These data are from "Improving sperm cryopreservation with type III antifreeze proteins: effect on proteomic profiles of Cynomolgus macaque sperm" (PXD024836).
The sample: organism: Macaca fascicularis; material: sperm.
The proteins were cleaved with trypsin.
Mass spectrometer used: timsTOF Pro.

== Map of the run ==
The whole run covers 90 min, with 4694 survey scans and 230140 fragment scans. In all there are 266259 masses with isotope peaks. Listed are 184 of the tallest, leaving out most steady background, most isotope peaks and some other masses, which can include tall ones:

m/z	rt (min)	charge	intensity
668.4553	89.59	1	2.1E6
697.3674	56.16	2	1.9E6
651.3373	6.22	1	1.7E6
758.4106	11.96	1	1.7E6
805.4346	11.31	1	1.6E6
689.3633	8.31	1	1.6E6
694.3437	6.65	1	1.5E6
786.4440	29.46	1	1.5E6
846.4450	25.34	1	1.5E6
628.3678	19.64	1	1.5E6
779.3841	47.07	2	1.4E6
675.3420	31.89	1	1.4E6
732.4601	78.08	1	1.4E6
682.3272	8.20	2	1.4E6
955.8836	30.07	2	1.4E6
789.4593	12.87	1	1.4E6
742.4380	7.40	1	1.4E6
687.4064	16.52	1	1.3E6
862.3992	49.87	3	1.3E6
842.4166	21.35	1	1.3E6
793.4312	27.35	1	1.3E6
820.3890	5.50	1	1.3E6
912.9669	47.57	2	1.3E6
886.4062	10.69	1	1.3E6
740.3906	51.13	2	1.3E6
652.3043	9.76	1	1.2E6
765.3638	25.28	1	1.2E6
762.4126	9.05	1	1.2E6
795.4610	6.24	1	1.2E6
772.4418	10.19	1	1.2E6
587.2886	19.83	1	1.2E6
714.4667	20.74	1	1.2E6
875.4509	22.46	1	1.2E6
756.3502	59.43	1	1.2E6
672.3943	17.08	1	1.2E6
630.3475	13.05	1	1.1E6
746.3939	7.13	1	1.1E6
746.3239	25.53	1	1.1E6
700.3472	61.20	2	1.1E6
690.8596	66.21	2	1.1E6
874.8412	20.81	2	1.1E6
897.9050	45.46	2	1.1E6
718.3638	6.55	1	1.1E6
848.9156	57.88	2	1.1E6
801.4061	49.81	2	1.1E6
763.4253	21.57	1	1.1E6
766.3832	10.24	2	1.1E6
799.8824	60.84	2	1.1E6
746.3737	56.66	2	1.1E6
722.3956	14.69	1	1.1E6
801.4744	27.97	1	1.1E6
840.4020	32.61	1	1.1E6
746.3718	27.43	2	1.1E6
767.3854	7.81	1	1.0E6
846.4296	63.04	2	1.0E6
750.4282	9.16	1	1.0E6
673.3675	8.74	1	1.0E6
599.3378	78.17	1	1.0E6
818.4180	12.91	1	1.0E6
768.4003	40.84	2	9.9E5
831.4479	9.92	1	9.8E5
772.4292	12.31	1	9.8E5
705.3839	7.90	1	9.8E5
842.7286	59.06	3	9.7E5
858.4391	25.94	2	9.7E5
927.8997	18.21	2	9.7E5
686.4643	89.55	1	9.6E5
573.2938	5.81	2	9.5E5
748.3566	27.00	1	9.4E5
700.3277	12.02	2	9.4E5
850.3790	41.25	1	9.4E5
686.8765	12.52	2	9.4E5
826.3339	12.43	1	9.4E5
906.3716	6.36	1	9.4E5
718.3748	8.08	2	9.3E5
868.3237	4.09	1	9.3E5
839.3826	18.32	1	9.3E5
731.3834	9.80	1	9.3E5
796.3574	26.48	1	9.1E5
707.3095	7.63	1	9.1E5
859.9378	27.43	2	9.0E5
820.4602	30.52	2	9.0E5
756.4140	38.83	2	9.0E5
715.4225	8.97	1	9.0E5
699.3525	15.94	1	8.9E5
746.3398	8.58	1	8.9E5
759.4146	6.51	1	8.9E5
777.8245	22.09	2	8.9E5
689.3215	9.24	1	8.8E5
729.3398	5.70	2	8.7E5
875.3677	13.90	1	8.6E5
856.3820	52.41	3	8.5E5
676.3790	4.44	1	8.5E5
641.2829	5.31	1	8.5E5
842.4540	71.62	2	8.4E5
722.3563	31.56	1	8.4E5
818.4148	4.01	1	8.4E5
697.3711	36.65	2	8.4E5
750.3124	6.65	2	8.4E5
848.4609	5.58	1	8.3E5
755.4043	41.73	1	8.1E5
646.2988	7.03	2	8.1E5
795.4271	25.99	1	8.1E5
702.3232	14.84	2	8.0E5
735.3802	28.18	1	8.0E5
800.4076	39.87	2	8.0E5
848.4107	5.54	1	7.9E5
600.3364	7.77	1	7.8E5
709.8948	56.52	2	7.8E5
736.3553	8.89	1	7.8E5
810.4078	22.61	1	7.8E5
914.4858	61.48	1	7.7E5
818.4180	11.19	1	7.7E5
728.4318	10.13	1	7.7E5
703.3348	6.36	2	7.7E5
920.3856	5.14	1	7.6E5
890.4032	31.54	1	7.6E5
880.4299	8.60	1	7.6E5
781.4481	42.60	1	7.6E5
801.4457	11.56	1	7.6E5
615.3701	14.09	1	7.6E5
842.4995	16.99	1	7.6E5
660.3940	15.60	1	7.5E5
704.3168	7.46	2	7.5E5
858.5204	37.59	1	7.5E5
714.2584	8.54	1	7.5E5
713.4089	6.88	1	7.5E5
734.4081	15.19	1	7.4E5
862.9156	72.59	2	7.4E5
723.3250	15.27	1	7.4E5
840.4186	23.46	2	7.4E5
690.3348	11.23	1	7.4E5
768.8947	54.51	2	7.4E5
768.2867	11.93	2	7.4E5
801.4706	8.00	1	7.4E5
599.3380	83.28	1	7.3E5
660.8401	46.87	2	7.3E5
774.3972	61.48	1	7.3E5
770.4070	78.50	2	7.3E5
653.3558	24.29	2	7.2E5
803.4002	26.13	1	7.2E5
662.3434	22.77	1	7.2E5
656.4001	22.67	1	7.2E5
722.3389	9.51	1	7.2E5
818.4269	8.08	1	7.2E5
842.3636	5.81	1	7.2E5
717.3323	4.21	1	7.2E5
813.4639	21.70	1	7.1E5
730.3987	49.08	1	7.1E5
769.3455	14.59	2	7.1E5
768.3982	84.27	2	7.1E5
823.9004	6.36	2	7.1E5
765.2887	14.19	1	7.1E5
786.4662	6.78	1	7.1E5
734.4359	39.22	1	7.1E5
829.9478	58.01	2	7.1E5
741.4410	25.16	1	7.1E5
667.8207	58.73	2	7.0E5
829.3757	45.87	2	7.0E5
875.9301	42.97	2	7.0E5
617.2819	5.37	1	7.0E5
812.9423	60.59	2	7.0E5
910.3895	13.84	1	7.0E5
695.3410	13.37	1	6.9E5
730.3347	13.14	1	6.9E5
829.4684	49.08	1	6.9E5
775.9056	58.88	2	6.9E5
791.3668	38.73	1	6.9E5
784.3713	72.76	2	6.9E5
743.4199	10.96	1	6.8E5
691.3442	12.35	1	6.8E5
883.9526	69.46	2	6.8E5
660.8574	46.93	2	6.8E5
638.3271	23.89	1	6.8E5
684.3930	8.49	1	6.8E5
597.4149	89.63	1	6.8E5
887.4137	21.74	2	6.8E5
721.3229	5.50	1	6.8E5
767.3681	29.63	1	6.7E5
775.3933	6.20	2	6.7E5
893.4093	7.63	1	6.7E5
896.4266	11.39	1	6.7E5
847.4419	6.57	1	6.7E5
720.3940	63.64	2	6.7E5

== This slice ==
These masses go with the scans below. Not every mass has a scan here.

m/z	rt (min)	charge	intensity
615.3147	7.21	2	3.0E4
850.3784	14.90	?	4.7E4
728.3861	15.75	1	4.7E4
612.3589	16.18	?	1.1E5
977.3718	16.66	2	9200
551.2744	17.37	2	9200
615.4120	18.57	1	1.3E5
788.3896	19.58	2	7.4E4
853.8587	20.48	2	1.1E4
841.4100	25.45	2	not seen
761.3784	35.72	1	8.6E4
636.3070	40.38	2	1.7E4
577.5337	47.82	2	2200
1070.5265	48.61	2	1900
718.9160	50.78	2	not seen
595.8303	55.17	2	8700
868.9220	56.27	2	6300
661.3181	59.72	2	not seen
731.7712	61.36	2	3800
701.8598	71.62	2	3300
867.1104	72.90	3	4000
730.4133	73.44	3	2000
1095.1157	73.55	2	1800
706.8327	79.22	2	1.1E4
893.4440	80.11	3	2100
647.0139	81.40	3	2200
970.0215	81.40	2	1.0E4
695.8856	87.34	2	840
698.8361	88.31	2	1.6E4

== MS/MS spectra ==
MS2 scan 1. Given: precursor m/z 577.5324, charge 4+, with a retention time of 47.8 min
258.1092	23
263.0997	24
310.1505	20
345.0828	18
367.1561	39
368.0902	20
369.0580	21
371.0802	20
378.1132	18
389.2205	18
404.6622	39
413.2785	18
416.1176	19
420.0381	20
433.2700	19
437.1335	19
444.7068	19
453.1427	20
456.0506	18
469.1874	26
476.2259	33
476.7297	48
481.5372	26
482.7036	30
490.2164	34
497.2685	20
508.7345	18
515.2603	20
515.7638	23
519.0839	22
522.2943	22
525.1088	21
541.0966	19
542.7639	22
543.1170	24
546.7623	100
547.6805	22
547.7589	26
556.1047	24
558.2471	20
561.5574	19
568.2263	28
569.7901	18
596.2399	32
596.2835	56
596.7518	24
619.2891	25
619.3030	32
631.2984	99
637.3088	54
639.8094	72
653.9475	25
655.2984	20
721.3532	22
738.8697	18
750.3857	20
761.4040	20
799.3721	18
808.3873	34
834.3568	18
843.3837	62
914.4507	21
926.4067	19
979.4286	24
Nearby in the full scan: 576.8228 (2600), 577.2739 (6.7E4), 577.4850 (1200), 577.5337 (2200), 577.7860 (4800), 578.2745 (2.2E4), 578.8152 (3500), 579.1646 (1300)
What each peak is: 522.2943 (y4); 637.3088 (y5); 750.3857 (y6); 515.2603 (y9²⁺); 979.4286 (b8); 490.2164 (b8²⁺); 546.7623 (b9²⁺); 596.2835 (b10²⁺); 639.8094 (b11²⁺); 619.3030 (y5-H2O); 310.1505 (y5-H2O²⁺); 914.4507 (y8-H2O); 631.2984 (b11-NH3²⁺); 367.1561 (int(SPE(-h2o)A)); 655.2984 (int(PE(-h2o)ALDF)); 515.7638 (y9²⁺ M+1)
Suggested sequence: FVHSENQHLVSPE(-h2o)ALDFLDK
Assignment confidence: long shot

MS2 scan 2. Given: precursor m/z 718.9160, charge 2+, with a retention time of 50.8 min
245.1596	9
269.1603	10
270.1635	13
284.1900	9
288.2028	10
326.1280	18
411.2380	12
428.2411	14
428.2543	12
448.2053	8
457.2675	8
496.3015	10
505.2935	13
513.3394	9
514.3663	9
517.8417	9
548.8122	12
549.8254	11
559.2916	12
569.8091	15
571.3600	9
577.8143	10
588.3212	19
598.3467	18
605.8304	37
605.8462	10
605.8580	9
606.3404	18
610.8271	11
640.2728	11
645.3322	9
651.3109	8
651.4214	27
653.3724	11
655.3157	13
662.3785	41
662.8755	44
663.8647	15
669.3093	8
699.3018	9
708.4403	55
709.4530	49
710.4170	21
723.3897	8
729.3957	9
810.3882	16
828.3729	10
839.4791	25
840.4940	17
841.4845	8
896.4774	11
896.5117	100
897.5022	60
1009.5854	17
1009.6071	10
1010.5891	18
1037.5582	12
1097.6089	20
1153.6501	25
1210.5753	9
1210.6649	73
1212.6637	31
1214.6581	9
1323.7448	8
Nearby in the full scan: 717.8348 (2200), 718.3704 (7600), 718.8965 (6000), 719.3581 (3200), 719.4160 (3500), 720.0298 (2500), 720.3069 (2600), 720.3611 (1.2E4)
What each peak is: 288.2028 (y2); 514.3663 (y4); 651.4214 (y5); 708.4403 (y6); 839.4791 (y7); 896.5117 (y8); 1009.6071 (y9); 505.2935 (y9²⁺); 548.8122 (y10²⁺); 1153.6501 (y11); 1210.6649 (y12); 605.8462 (y12²⁺); 1323.7448 (y13); 662.3785 (y13²⁺); 284.1900 (b3); 428.2543 (b5); 598.3467 (b7); 729.3957 (b8); 653.3724 (y13-H2O²⁺); 710.4170 (p-NH3²⁺); 326.1280 (int(MGH)); 662.8755 (y13²⁺ M+1)
Suggested sequence: ILGGSLGMGHLLLR
Assignment confidence: near certain

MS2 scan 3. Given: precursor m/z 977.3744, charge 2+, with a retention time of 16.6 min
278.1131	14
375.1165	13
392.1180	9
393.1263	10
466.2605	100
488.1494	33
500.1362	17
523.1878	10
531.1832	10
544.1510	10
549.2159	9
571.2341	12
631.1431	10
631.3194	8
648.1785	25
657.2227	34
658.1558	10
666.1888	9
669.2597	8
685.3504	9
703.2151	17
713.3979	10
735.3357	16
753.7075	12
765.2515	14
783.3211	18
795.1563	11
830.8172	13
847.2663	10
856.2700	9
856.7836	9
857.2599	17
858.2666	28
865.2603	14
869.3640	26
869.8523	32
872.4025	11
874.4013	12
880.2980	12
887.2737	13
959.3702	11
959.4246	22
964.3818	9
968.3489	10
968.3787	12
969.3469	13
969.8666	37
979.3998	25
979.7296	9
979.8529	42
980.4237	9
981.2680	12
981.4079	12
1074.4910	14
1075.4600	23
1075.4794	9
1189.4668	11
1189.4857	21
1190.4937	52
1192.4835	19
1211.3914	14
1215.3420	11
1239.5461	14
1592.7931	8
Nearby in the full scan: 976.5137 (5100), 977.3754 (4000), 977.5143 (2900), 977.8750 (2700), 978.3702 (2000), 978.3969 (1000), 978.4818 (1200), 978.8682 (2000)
What each peak is: 466.2605 (y4); 872.4025 (y7); 959.4246 (y8); 1189.4857 (y10); 392.1180 (b4); 666.1888 (b6); 765.2515 (b7); 488.1494 (b5-H2O); 648.1785 (b6-H2O)
Suggested sequence: GC(cam)SSNC(cam)VDDSQDYYVGK
Assignment confidence: very likely

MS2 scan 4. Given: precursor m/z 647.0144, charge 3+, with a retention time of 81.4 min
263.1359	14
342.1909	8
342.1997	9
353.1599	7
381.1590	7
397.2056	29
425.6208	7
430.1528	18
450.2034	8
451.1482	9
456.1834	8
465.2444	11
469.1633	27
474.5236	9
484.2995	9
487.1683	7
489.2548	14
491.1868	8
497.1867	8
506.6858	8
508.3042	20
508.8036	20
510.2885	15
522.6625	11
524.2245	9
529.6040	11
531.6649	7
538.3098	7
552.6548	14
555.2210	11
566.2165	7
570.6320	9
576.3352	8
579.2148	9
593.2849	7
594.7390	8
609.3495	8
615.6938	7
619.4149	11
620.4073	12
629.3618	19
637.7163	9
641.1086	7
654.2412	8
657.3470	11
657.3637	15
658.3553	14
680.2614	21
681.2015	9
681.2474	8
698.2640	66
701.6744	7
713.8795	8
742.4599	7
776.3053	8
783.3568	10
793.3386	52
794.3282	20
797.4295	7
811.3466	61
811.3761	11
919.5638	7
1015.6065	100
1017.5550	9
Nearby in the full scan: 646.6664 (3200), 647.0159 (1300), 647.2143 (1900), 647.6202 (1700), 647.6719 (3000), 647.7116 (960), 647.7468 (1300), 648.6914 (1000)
What each peak is: 619.4149 (y5); 1015.6065 (y9); 508.3042 (y9²⁺); 430.1528 (b4); 487.1683 (b5); 698.2640 (b7); 811.3466 (b8); 469.1633 (b5-H2O); 566.2165 (b6-H2O); 680.2614 (b7-H2O); 681.2474 (b7-NH3); 793.3386 (b8-H2O); 794.3282 (b8-NH3); 783.3568 (a8); 342.1997 (int(DII)); 397.2056 (int(IPAD)); 510.2885 (int(PADII)); 508.8036 (y9²⁺ M+1)
Suggested sequence: EGDQGPNIIPADIIFIVK
Assignment confidence: very likely

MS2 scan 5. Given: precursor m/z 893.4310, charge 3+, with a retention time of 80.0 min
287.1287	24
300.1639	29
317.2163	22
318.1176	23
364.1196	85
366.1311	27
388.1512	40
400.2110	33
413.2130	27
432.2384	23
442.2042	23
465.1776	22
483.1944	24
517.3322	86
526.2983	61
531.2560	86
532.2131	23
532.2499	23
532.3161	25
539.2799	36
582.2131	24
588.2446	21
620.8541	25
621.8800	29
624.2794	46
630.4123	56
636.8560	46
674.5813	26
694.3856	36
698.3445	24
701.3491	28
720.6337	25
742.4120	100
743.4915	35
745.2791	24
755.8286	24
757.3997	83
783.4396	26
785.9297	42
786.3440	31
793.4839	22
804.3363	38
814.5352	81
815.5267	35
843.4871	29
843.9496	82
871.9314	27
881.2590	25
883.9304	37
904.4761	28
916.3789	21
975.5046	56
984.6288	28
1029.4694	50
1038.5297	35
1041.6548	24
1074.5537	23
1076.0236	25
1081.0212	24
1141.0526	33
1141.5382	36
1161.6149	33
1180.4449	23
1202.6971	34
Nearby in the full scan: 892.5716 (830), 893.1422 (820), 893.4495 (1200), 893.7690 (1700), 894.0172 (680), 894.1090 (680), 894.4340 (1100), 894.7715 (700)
What each peak is: 317.2163 (y3); 517.3322 (y5); 630.4123 (y6); 743.4915 (y7); 814.5352 (y8); 984.6288 (y10); 1041.6548 (y11); 742.4120 (y15²⁺); 785.9297 (y16²⁺); 287.1287 (b3); 400.2110 (b4); 531.2560 (b5); 786.3440 (b8-NH3)
Suggested sequence: GTQLMNGTSMSSPNAC(cam)GGIALILSGLK
Assignment confidence: very likely

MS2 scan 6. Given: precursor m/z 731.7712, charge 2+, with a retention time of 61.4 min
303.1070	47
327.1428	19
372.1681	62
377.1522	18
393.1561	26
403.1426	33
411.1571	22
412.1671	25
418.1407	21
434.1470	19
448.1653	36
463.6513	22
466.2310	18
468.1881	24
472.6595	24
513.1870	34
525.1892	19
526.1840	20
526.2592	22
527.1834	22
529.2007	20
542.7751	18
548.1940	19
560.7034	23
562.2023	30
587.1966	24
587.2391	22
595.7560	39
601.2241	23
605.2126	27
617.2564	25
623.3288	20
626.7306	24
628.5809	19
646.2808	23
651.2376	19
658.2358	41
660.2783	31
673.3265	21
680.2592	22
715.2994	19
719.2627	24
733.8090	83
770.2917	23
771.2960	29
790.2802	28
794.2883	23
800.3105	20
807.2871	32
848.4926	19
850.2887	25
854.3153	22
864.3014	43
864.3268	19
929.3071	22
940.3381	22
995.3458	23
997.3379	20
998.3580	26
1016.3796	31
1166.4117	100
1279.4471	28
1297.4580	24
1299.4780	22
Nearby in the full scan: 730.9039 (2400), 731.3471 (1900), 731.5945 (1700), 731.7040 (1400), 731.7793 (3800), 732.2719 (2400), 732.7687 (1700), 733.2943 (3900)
What each peak is: 468.1881 (y5); 770.2917 (y9); 448.1653 (b5); 562.2023 (b7); 807.2871 (b10); 864.3014 (b11); 995.3458 (b12); 1166.4117 (b15); 1297.4580 (b16); 393.1561 (y4-H2O); 1279.4471 (b16-H2O)
Suggested sequence: GMGAMGGMGGGMGGGMF
Assignment confidence: near certain

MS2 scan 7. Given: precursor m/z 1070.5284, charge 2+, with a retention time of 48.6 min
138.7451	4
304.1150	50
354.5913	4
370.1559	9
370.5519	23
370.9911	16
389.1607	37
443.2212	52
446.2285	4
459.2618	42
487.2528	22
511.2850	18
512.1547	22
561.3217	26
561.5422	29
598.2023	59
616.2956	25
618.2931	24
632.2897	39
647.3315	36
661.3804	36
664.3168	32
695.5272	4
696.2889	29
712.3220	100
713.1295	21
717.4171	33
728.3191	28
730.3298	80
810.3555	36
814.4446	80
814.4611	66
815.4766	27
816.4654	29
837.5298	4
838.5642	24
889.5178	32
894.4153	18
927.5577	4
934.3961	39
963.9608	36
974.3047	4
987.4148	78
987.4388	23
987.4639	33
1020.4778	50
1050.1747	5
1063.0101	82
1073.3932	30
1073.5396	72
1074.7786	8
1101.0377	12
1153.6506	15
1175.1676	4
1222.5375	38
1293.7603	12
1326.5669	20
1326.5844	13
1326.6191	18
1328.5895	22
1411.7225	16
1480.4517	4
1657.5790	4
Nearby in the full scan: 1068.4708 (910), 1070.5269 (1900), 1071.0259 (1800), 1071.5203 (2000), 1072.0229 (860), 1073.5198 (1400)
What each peak is: 561.3217 (y5); 717.4171 (y7); 814.4611 (y8); 927.5577 (y9); 1153.6506 (y11); 487.2528 (b5); 616.2956 (b6); 730.3298 (b7); 987.4148 (b9); 1326.5844 (b12); 712.3220 (b7-H2O); 810.3555 (b8-NH3)
Suggested sequence: TANTVENPC(cam)PEIPGVDVISK
Assignment confidence: very likely

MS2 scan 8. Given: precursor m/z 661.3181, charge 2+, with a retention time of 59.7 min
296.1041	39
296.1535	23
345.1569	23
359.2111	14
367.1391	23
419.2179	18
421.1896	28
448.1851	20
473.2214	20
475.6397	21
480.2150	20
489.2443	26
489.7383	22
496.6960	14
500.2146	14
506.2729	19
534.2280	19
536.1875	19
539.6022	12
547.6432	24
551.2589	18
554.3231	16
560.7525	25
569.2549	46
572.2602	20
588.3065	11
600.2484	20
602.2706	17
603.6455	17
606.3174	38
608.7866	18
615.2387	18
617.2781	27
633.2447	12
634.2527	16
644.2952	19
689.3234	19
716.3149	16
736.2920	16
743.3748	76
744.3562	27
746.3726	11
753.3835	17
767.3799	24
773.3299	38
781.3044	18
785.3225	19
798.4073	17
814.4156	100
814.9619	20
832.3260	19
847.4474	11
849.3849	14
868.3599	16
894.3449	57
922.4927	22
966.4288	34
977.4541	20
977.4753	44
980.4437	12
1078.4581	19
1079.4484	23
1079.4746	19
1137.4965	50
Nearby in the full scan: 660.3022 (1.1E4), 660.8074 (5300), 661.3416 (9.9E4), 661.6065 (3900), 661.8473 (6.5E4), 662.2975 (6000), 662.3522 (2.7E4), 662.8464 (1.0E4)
What each peak is: 606.3174 (y5); 743.3748 (y6); 814.4156 (y7); 977.4753 (y8); 489.2443 (y8²⁺); 1137.4965 (y9); 569.2549 (y9²⁺); 345.1569 (b3); 716.3149 (b6); 1078.4581 (b9); 588.3065 (y5-H2O); 560.7525 (y9-NH3²⁺); 617.2781 (y10-NH3²⁺)
Suggested sequence: ALC(cam)YAHTFNPK
Assignment confidence: near certain

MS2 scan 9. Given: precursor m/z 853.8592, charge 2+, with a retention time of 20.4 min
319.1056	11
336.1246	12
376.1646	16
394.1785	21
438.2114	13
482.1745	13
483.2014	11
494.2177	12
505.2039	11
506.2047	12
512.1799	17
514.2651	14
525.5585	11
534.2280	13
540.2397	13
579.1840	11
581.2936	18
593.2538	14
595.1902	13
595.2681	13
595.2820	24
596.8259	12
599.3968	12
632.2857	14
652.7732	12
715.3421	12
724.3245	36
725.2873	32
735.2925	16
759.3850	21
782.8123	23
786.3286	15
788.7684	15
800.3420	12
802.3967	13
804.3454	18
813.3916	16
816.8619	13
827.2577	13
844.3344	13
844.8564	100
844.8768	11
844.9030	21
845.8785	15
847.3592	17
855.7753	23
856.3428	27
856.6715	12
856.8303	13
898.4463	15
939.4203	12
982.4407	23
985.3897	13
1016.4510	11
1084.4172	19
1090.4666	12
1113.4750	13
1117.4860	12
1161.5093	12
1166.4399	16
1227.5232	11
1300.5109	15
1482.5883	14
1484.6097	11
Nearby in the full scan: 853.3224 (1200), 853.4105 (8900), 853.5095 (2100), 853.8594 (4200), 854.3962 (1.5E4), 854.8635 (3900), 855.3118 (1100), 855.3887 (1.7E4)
What each peak is: 394.1785 (y3); 725.2873 (y6); 856.3428 (y7); 595.2820 (b6); 982.4407 (b9); 1113.4750 (b10); 376.1646 (y3-H2O); 505.2039 (y4-H2O); 483.2014 (b9-NH3²⁺); 844.8564 (p-H2O²⁺)
Suggested sequence: HSAGELQQMMAEC(cam)SK
Assignment confidence: very likely

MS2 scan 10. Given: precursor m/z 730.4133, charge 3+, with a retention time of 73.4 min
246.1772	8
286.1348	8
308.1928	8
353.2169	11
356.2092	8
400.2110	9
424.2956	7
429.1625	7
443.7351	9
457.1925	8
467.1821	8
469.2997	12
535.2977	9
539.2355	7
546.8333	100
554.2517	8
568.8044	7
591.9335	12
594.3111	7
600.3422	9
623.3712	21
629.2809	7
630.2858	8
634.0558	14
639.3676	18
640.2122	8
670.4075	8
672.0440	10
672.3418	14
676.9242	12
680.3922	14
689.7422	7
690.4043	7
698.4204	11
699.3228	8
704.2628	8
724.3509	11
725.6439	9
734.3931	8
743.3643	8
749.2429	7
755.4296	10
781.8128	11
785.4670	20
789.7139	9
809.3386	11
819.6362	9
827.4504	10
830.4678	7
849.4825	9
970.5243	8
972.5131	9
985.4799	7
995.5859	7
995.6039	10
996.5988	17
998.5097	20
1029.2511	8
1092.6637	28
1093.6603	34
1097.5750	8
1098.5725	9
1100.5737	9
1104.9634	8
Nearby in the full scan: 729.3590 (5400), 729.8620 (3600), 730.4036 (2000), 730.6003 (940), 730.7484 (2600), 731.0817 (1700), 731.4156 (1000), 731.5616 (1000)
What each peak is: 246.1772 (y2); 785.4670 (y7); 995.6039 (y9); 1092.6637 (y10); 546.8333 (y10²⁺); 356.2092 (b3); 469.2997 (b4); 698.4204 (b7); 755.4296 (b8); 998.5097 (b10); 1097.5750 (b11); 670.4075 (y6-H2O); 623.3712 (b6-H2O); 680.3922 (b7-H2O); 308.1928 (int(PPI)); 639.3676 (int(PVETLV)); 1093.6603 (y10 M+1); 1098.5725 (b11 M+1)
Suggested sequence: EILITAGGENVPPIPVETLVK
Assignment confidence: very likely

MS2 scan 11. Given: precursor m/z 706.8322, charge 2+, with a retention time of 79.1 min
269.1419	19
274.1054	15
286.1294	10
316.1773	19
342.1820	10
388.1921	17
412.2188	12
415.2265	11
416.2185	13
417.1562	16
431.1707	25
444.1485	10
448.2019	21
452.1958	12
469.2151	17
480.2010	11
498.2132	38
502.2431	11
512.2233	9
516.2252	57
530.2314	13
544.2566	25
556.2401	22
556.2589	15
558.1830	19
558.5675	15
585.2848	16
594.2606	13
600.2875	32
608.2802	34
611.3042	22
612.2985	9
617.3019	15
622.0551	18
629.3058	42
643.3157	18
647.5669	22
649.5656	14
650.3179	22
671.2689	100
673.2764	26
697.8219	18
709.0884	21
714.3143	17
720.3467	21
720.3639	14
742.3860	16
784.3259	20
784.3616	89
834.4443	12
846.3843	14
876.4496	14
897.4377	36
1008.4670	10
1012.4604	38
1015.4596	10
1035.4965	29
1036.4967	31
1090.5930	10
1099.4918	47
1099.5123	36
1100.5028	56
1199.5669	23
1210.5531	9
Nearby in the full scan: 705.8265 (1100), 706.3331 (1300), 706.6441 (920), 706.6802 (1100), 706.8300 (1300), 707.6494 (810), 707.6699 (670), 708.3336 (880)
What each peak is: 469.2151 (y3); 556.2589 (y4); 671.2689 (y5); 784.3616 (y6); 897.4377 (y7); 1012.4604 (y8); 1099.5123 (y9); 516.2252 (b5); 629.3058 (b6); 742.3860 (b7); 452.1958 (y3-NH3); 1035.4965 (y9-CH4SO); 498.2132 (b5-H2O); 611.3042 (b6-H2O); 697.8219 (p-H2O²⁺); 1036.4967 (y9-CH4SO M+1)
Suggested sequence: DVVSDLIDSFM(ox)R
Assignment confidence: near certain

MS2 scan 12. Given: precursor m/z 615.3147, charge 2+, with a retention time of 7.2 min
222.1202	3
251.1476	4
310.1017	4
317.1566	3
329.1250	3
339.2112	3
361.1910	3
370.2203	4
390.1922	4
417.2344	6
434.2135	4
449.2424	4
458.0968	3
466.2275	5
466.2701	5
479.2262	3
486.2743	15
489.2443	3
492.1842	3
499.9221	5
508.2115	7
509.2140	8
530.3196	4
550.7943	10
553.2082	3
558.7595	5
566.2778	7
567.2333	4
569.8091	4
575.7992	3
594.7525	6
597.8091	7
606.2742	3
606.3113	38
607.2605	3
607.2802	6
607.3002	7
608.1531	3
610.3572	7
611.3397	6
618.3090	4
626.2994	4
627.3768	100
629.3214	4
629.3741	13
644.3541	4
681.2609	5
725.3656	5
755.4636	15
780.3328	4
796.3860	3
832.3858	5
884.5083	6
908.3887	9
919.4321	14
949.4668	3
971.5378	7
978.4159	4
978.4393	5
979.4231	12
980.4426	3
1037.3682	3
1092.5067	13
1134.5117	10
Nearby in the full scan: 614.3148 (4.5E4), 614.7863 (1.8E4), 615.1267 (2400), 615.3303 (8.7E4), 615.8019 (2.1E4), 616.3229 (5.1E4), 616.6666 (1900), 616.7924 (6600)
What each peak is: 417.2344 (y3); 530.3196 (y4); 627.3768 (y5); 755.4636 (y6); 884.5083 (y7); 971.5378 (y8); 486.2743 (y8²⁺); 550.7943 (y9²⁺); 610.3572 (y5-NH3); 606.3113 (p-H2O²⁺)
Suggested sequence: EESEKPLIER
Assignment confidence: near certain

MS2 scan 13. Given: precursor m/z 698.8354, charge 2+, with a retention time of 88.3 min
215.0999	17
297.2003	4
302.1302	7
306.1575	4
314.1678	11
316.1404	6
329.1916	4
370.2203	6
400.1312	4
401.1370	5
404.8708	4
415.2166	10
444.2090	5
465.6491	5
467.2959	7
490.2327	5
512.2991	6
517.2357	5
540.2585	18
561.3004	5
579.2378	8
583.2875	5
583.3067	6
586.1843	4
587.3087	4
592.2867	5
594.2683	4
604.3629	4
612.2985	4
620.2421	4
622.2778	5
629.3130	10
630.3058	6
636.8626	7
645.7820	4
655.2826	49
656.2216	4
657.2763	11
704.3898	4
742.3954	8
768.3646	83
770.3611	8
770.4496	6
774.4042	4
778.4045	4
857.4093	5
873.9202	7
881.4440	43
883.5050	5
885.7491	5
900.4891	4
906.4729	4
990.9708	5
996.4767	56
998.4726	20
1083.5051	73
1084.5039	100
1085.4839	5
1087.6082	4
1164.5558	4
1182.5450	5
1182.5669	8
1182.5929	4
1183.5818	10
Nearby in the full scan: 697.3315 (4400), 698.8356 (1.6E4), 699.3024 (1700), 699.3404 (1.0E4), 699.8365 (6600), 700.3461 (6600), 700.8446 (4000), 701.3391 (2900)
Against scan 11, the neutral mass is about 15.99 Da lighter. Recurring here: that scan's b6 and b7. Shifted by that mass: scan 11's y4 to 540.2585, y5 to 655.2826, y6 to 768.3646, y7 to 881.4440, y8 to 996.4767.
What each peak is: 306.1575 (y2); 540.2585 (y4); 655.2826 (y5); 768.3646 (y6); 881.4440 (y7); 996.4767 (y8); 1083.5051 (y9); 1182.5929 (y10); 215.0999 (b2); 314.1678 (b3); 629.3130 (b6); 742.3954 (b7); 857.4093 (b8); 490.2327 (y8-NH3²⁺); 1164.5558 (y10-H2O); 583.2875 (y10-NH3²⁺); 302.1302 (int(VSD)); 415.2166 (int(VSDL))
Suggested sequence: DVVSDLIDSFMR
Assignment confidence: near certain

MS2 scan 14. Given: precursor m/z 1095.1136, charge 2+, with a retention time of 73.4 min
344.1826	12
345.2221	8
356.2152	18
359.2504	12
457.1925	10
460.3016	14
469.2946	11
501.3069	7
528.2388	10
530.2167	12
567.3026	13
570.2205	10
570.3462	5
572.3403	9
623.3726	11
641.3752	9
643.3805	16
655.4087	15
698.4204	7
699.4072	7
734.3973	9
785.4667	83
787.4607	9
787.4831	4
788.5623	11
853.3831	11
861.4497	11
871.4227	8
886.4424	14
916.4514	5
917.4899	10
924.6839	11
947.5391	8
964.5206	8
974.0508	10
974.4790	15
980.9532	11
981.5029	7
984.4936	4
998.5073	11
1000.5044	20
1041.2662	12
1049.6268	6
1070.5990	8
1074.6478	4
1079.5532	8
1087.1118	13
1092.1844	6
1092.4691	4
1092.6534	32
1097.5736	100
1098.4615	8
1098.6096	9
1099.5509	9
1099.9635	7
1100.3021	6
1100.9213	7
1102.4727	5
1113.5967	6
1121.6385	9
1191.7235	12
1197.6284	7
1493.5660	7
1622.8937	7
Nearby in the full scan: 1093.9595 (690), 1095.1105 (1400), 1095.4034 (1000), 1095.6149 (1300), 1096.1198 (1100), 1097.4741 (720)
Same neutral mass as scan 10, at another charge and at about the same time. The peaks in common include that scan's b3, b4, b10, b11, y7 and y10.
What each peak is: 460.3016 (y4); 785.4667 (y7); 1092.6534 (y10); 1191.7235 (y11); 974.0508 (y19²⁺); 356.2152 (b3); 469.2946 (b4); 570.3462 (b5); 641.3752 (b6); 998.5073 (b10); 1097.5736 (b11); 1074.6478 (y10-H2O); 623.3726 (b6-H2O); 1079.5532 (b11-H2O)
Suggested sequence: EILITAGGENVPPIPVETLVK
Assignment confidence: very likely

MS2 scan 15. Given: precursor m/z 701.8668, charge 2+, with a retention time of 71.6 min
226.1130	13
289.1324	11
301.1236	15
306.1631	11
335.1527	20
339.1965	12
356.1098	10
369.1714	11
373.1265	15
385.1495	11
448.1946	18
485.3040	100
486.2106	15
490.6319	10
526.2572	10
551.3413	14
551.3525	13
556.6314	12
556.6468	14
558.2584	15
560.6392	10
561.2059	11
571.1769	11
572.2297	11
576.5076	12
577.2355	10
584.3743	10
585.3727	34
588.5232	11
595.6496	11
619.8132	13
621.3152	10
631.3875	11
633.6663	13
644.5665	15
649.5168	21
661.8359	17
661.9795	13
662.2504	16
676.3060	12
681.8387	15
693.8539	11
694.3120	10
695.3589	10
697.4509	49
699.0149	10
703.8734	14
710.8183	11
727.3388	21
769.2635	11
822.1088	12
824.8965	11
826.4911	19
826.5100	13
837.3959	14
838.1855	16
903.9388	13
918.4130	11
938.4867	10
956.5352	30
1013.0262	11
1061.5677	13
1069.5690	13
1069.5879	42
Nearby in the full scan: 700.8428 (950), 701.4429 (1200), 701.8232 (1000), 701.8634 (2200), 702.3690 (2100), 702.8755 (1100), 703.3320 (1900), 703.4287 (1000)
What each peak is: 485.3040 (y4); 584.3743 (y5); 697.4509 (y6); 826.5100 (y7); 1069.5879 (y9); 448.1946 (b3); 577.2355 (b4); 918.4130 (b7); 619.8132 (y10-NH3²⁺); 306.1631 (a2)
Suggested sequence: FWNEEIVPQIK
Assignment confidence: near certain

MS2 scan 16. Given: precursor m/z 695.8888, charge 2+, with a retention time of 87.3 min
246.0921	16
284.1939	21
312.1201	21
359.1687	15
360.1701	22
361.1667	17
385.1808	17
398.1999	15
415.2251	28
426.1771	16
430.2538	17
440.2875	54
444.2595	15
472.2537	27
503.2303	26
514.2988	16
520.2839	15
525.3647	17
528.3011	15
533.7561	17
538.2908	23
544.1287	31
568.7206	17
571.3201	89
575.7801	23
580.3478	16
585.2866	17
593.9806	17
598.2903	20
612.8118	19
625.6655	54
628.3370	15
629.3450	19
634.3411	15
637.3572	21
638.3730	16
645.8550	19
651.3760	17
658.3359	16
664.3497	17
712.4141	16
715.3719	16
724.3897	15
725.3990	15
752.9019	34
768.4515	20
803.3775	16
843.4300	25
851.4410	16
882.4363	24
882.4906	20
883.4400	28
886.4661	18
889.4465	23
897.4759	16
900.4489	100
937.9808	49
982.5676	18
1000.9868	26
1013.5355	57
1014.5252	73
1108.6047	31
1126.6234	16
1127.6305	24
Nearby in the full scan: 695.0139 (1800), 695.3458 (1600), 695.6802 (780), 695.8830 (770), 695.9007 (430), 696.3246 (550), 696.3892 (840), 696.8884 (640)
What each peak is: 246.0921 (b3); 359.1687 (b4); 472.2537 (b5); 571.3201 (b6); 628.3370 (b7); 715.3719 (b8); 843.4300 (b10); 900.4489 (b11); 1013.5355 (b12); 1126.6234 (b13); 882.4363 (b11-H2O); 1108.6047 (b13-H2O); 444.2595 (a5); 284.1939 (int(GLL))
Suggested sequence: MGGLLVGSGAGLLVF
Assignment confidence: near certain

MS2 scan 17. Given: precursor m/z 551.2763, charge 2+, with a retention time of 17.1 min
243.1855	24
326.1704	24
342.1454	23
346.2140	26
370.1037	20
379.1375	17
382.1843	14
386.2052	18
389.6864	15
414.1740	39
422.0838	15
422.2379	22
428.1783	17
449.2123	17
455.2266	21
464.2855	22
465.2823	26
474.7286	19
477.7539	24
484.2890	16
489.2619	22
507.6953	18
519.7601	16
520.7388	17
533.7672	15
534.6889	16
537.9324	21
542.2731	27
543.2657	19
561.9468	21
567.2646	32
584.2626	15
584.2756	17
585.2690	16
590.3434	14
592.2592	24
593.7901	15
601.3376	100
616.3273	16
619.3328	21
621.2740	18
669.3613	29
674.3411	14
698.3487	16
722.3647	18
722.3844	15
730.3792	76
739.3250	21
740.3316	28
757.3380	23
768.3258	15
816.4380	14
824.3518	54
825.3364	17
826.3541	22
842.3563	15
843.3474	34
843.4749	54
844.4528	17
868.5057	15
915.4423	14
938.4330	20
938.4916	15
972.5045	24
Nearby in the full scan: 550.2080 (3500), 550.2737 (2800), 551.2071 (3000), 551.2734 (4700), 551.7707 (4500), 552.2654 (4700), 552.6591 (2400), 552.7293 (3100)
What each peak is: 464.2855 (y4); 601.3376 (y5); 730.3792 (y6); 843.4749 (y7); 422.2379 (y7²⁺); 972.5045 (y8); 842.3563 (b7); 477.7539 (y8-H2O²⁺); 824.3518 (b7-H2O); 542.2731 (p-H2O²⁺); 414.1740 (int(EHF))
Suggested sequence: EEIEHFGIK
Assignment confidence: very likely

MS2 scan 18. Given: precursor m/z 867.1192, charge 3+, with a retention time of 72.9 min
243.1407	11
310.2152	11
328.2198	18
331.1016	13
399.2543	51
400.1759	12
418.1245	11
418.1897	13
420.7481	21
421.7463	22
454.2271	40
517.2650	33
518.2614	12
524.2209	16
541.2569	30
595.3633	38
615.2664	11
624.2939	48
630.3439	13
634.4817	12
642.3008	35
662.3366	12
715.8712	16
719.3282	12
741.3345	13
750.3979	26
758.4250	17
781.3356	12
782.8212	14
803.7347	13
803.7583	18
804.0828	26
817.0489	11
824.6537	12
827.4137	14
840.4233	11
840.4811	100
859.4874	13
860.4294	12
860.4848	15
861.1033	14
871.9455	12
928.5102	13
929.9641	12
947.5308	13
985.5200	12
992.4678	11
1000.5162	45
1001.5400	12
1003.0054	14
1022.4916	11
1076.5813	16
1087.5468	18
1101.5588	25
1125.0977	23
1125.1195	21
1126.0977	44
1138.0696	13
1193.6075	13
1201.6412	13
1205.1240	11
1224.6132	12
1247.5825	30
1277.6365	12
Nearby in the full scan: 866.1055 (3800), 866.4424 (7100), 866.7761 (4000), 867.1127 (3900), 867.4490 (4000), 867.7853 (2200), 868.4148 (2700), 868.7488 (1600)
What each peak is: 517.2650 (y4); 630.3439 (y5); 840.4811 (y7); 420.7481 (y7²⁺); 1000.5162 (y8); 1087.5468 (y9); 827.4137 (y14²⁺); 1003.0054 (y17²⁺); 328.2198 (b3); 399.2543 (b4); 758.4250 (b7); 859.4874 (b8); 243.1407 (y2-H2O); 310.2152 (b3-H2O); 928.5102 (b9-H2O); 861.1033 (p-H2O³⁺); 454.2271 (int(PQLD))
Suggested sequence: LTLAPVYTSPQLDLSC(cam)PLLQQNK
Assignment confidence: very likely

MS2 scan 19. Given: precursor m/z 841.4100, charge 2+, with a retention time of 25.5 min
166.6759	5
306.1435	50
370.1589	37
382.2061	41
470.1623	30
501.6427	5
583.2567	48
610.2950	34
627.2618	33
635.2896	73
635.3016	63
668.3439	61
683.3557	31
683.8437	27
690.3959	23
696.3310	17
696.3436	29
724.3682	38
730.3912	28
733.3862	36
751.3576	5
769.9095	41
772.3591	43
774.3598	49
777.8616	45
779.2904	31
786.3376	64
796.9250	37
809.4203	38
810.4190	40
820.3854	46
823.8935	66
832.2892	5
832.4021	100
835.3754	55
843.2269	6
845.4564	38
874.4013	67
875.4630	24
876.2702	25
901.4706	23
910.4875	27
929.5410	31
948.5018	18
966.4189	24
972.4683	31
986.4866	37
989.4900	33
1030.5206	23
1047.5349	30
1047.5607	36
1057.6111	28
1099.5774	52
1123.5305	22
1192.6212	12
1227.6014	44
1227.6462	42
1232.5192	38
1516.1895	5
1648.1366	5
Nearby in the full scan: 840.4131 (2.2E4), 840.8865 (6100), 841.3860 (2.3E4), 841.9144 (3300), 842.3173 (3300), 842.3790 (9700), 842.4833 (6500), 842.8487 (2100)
What each peak is: 635.3016 (y5); 772.3591 (y6); 986.4866 (y8); 1099.5774 (y9); 1227.6462 (y10); 583.2567 (b5); 696.3436 (b6); 809.4203 (b7); 910.4875 (b8); 1047.5349 (b9); 1030.5206 (b9-NH3); 832.4021 (p-H2O²⁺); 810.4190 (b7 M+1)
Suggested sequence: MSVHQIITHPDFEK
Assignment confidence: very likely

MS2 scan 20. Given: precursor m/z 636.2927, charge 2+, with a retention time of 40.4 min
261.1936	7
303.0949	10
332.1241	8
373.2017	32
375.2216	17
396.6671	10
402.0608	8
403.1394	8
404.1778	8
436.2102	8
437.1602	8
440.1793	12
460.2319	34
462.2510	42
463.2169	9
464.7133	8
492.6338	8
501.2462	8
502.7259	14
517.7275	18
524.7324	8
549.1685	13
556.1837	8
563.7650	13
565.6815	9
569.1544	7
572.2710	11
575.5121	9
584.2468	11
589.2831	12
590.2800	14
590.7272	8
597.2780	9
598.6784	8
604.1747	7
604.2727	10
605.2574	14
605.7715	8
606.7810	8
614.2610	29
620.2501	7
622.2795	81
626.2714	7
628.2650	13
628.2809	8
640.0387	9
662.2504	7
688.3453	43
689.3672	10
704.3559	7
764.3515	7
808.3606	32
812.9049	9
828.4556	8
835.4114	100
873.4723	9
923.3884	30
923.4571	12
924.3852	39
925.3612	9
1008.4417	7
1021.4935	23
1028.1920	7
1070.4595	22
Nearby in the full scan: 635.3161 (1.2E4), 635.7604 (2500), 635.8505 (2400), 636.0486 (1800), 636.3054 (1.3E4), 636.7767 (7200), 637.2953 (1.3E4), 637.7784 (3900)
What each peak is: 373.2017 (y3); 460.2319 (y4); 589.2831 (y5); 688.3453 (y6); 835.4114 (y7); 1021.4935 (y8); 584.2468 (b4); 502.7259 (y8-NH3²⁺); 463.2169 (int(FVES))
Suggested sequence: SYWFVESPEK
Assignment confidence: near certain

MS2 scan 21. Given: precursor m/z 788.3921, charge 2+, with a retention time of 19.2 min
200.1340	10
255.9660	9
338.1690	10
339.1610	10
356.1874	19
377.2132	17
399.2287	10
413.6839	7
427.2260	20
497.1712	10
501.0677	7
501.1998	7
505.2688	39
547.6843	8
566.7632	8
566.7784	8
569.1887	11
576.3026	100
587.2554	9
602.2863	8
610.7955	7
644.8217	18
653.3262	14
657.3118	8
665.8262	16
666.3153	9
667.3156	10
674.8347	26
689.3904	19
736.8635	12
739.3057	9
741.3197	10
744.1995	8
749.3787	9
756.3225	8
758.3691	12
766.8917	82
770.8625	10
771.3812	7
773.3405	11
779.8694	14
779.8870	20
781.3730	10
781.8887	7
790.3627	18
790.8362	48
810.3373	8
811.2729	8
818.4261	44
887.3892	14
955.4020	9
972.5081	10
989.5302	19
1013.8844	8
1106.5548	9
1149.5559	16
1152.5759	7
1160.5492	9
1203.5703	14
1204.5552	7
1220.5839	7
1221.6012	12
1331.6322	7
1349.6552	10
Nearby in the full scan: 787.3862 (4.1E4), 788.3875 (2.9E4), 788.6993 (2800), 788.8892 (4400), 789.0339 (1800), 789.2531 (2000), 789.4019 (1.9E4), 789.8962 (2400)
What each peak is: 377.2132 (y3); 505.2688 (y4); 576.3026 (y5); 689.3904 (y6); 818.4261 (y7); 989.5302 (y8); 1149.5559 (y9); 1220.5839 (y10); 610.7955 (y10²⁺); 674.8347 (y11²⁺); 356.1874 (b3); 427.2260 (b4); 587.2554 (b5); 758.3691 (b6); 887.3892 (b7); 972.5081 (y8-NH3); 566.7784 (y9-NH3²⁺); 1203.5703 (y10-NH3); 602.2863 (y10-NH3²⁺); 1331.6322 (y11-NH3); 665.8262 (y11-H2O²⁺); 666.3153 (y11-NH3²⁺); 339.1610 (b3-NH3); 741.3197 (b6-NH3); 200.1340 (a2); 399.2287 (a4); 779.8870 (p-NH3²⁺)
Suggested sequence: NIQAC(cam)K(carb)ELAQTTR
Assignment confidence: very likely

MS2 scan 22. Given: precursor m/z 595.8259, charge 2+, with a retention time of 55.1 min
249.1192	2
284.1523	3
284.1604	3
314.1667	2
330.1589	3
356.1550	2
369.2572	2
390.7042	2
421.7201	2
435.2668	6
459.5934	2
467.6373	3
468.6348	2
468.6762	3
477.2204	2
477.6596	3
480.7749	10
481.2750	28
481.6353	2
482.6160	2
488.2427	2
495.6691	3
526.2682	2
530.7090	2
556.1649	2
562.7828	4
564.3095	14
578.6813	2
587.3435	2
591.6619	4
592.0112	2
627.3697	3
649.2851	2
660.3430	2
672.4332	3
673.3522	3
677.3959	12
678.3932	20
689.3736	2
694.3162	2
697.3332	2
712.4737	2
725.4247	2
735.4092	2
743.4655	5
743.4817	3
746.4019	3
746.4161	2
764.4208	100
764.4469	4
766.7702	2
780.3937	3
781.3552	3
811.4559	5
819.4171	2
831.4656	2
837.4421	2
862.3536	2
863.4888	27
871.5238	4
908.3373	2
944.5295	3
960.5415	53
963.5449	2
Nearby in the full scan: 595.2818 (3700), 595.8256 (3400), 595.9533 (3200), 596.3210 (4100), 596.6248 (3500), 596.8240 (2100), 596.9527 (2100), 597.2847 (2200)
What each peak is: 435.2668 (y3); 564.3095 (y4); 677.3959 (y5); 764.4208 (y6); 863.4888 (y7); 960.5415 (y8); 480.7749 (y8²⁺); 746.4161 (y6-H2O); 673.3522 (int(PVSIEF))
Suggested sequence: MVPVSIEFIR
Assignment confidence: near certain

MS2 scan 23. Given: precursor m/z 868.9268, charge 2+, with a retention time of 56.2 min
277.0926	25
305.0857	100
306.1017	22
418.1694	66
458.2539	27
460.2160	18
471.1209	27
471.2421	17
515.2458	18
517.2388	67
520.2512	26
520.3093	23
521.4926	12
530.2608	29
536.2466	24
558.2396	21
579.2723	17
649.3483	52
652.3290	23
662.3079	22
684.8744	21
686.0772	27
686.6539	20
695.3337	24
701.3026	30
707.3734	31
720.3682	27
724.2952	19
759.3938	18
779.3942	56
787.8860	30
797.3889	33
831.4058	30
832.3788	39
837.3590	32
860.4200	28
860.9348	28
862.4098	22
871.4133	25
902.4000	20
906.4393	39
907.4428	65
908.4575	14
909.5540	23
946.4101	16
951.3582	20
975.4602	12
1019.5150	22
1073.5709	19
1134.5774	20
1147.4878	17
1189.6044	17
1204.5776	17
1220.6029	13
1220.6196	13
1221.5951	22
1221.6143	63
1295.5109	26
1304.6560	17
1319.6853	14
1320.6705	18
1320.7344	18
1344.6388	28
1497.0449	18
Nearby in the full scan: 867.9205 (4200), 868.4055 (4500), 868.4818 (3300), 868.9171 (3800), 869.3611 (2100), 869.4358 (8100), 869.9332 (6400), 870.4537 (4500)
What each peak is: 458.2539 (y4); 906.4393 (y8); 1019.5150 (y9); 1220.6196 (y11); 1319.6853 (y12); 305.0857 (b3); 418.1694 (b4); 517.2388 (b5); 831.4058 (b8); 787.8860 (y14-H2O²⁺); 701.3026 (b7-NH3); 277.0926 (a3); 860.4200 (p-NH3²⁺); 460.2160 (int(C(cam)IVS))
Suggested sequence: SGC(cam)IVSNLAEFTVDPK
Assignment confidence: very likely

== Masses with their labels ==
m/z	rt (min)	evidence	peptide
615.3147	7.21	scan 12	EESEKPLIER
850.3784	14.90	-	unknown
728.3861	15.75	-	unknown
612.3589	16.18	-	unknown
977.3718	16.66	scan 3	GC(cam)SSNC(cam)VDDSQDYYVGK
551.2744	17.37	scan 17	EEIEHFGIK
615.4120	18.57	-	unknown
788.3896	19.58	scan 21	NIQAC(cam)K(carb)ELAQTTR
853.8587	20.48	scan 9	HSAGELQQMMAEC(cam)SK
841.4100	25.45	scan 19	MSVHQIITHPDFEK
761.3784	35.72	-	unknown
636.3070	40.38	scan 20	SYWFVESPEK
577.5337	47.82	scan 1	FVHSENQHLVSPE(-h2o)ALDFLDK (only a guess)
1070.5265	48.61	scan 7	TANTVENPC(cam)PEIPGVDVISK
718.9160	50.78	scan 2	ILGGSLGMGHLLLR
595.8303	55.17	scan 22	MVPVSIEFIR
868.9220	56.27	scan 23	SGC(cam)IVSNLAEFTVDPK
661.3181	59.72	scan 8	ALC(cam)YAHTFNPK
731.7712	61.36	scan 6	GMGAMGGMGGGMGGGMF
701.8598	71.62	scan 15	FWNEEIVPQIK
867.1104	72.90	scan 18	LTLAPVYTSPQLDLSC(cam)PLLQQNK
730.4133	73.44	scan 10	EILITAGGENVPPIPVETLVK
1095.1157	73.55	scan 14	EILITAGGENVPPIPVETLVK
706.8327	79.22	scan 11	DVVSDLIDSFM(ox)R
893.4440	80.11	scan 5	GTQLMNGTSMSSPNAC(cam)GGIALILSGLK
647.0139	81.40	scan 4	EGDQGPNIIPADIIFIVK
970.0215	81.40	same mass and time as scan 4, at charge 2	EGDQGPNIIPADIIFIVK
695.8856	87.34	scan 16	MGGLLVGSGAGLLVF
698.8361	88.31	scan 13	DVVSDLIDSFMR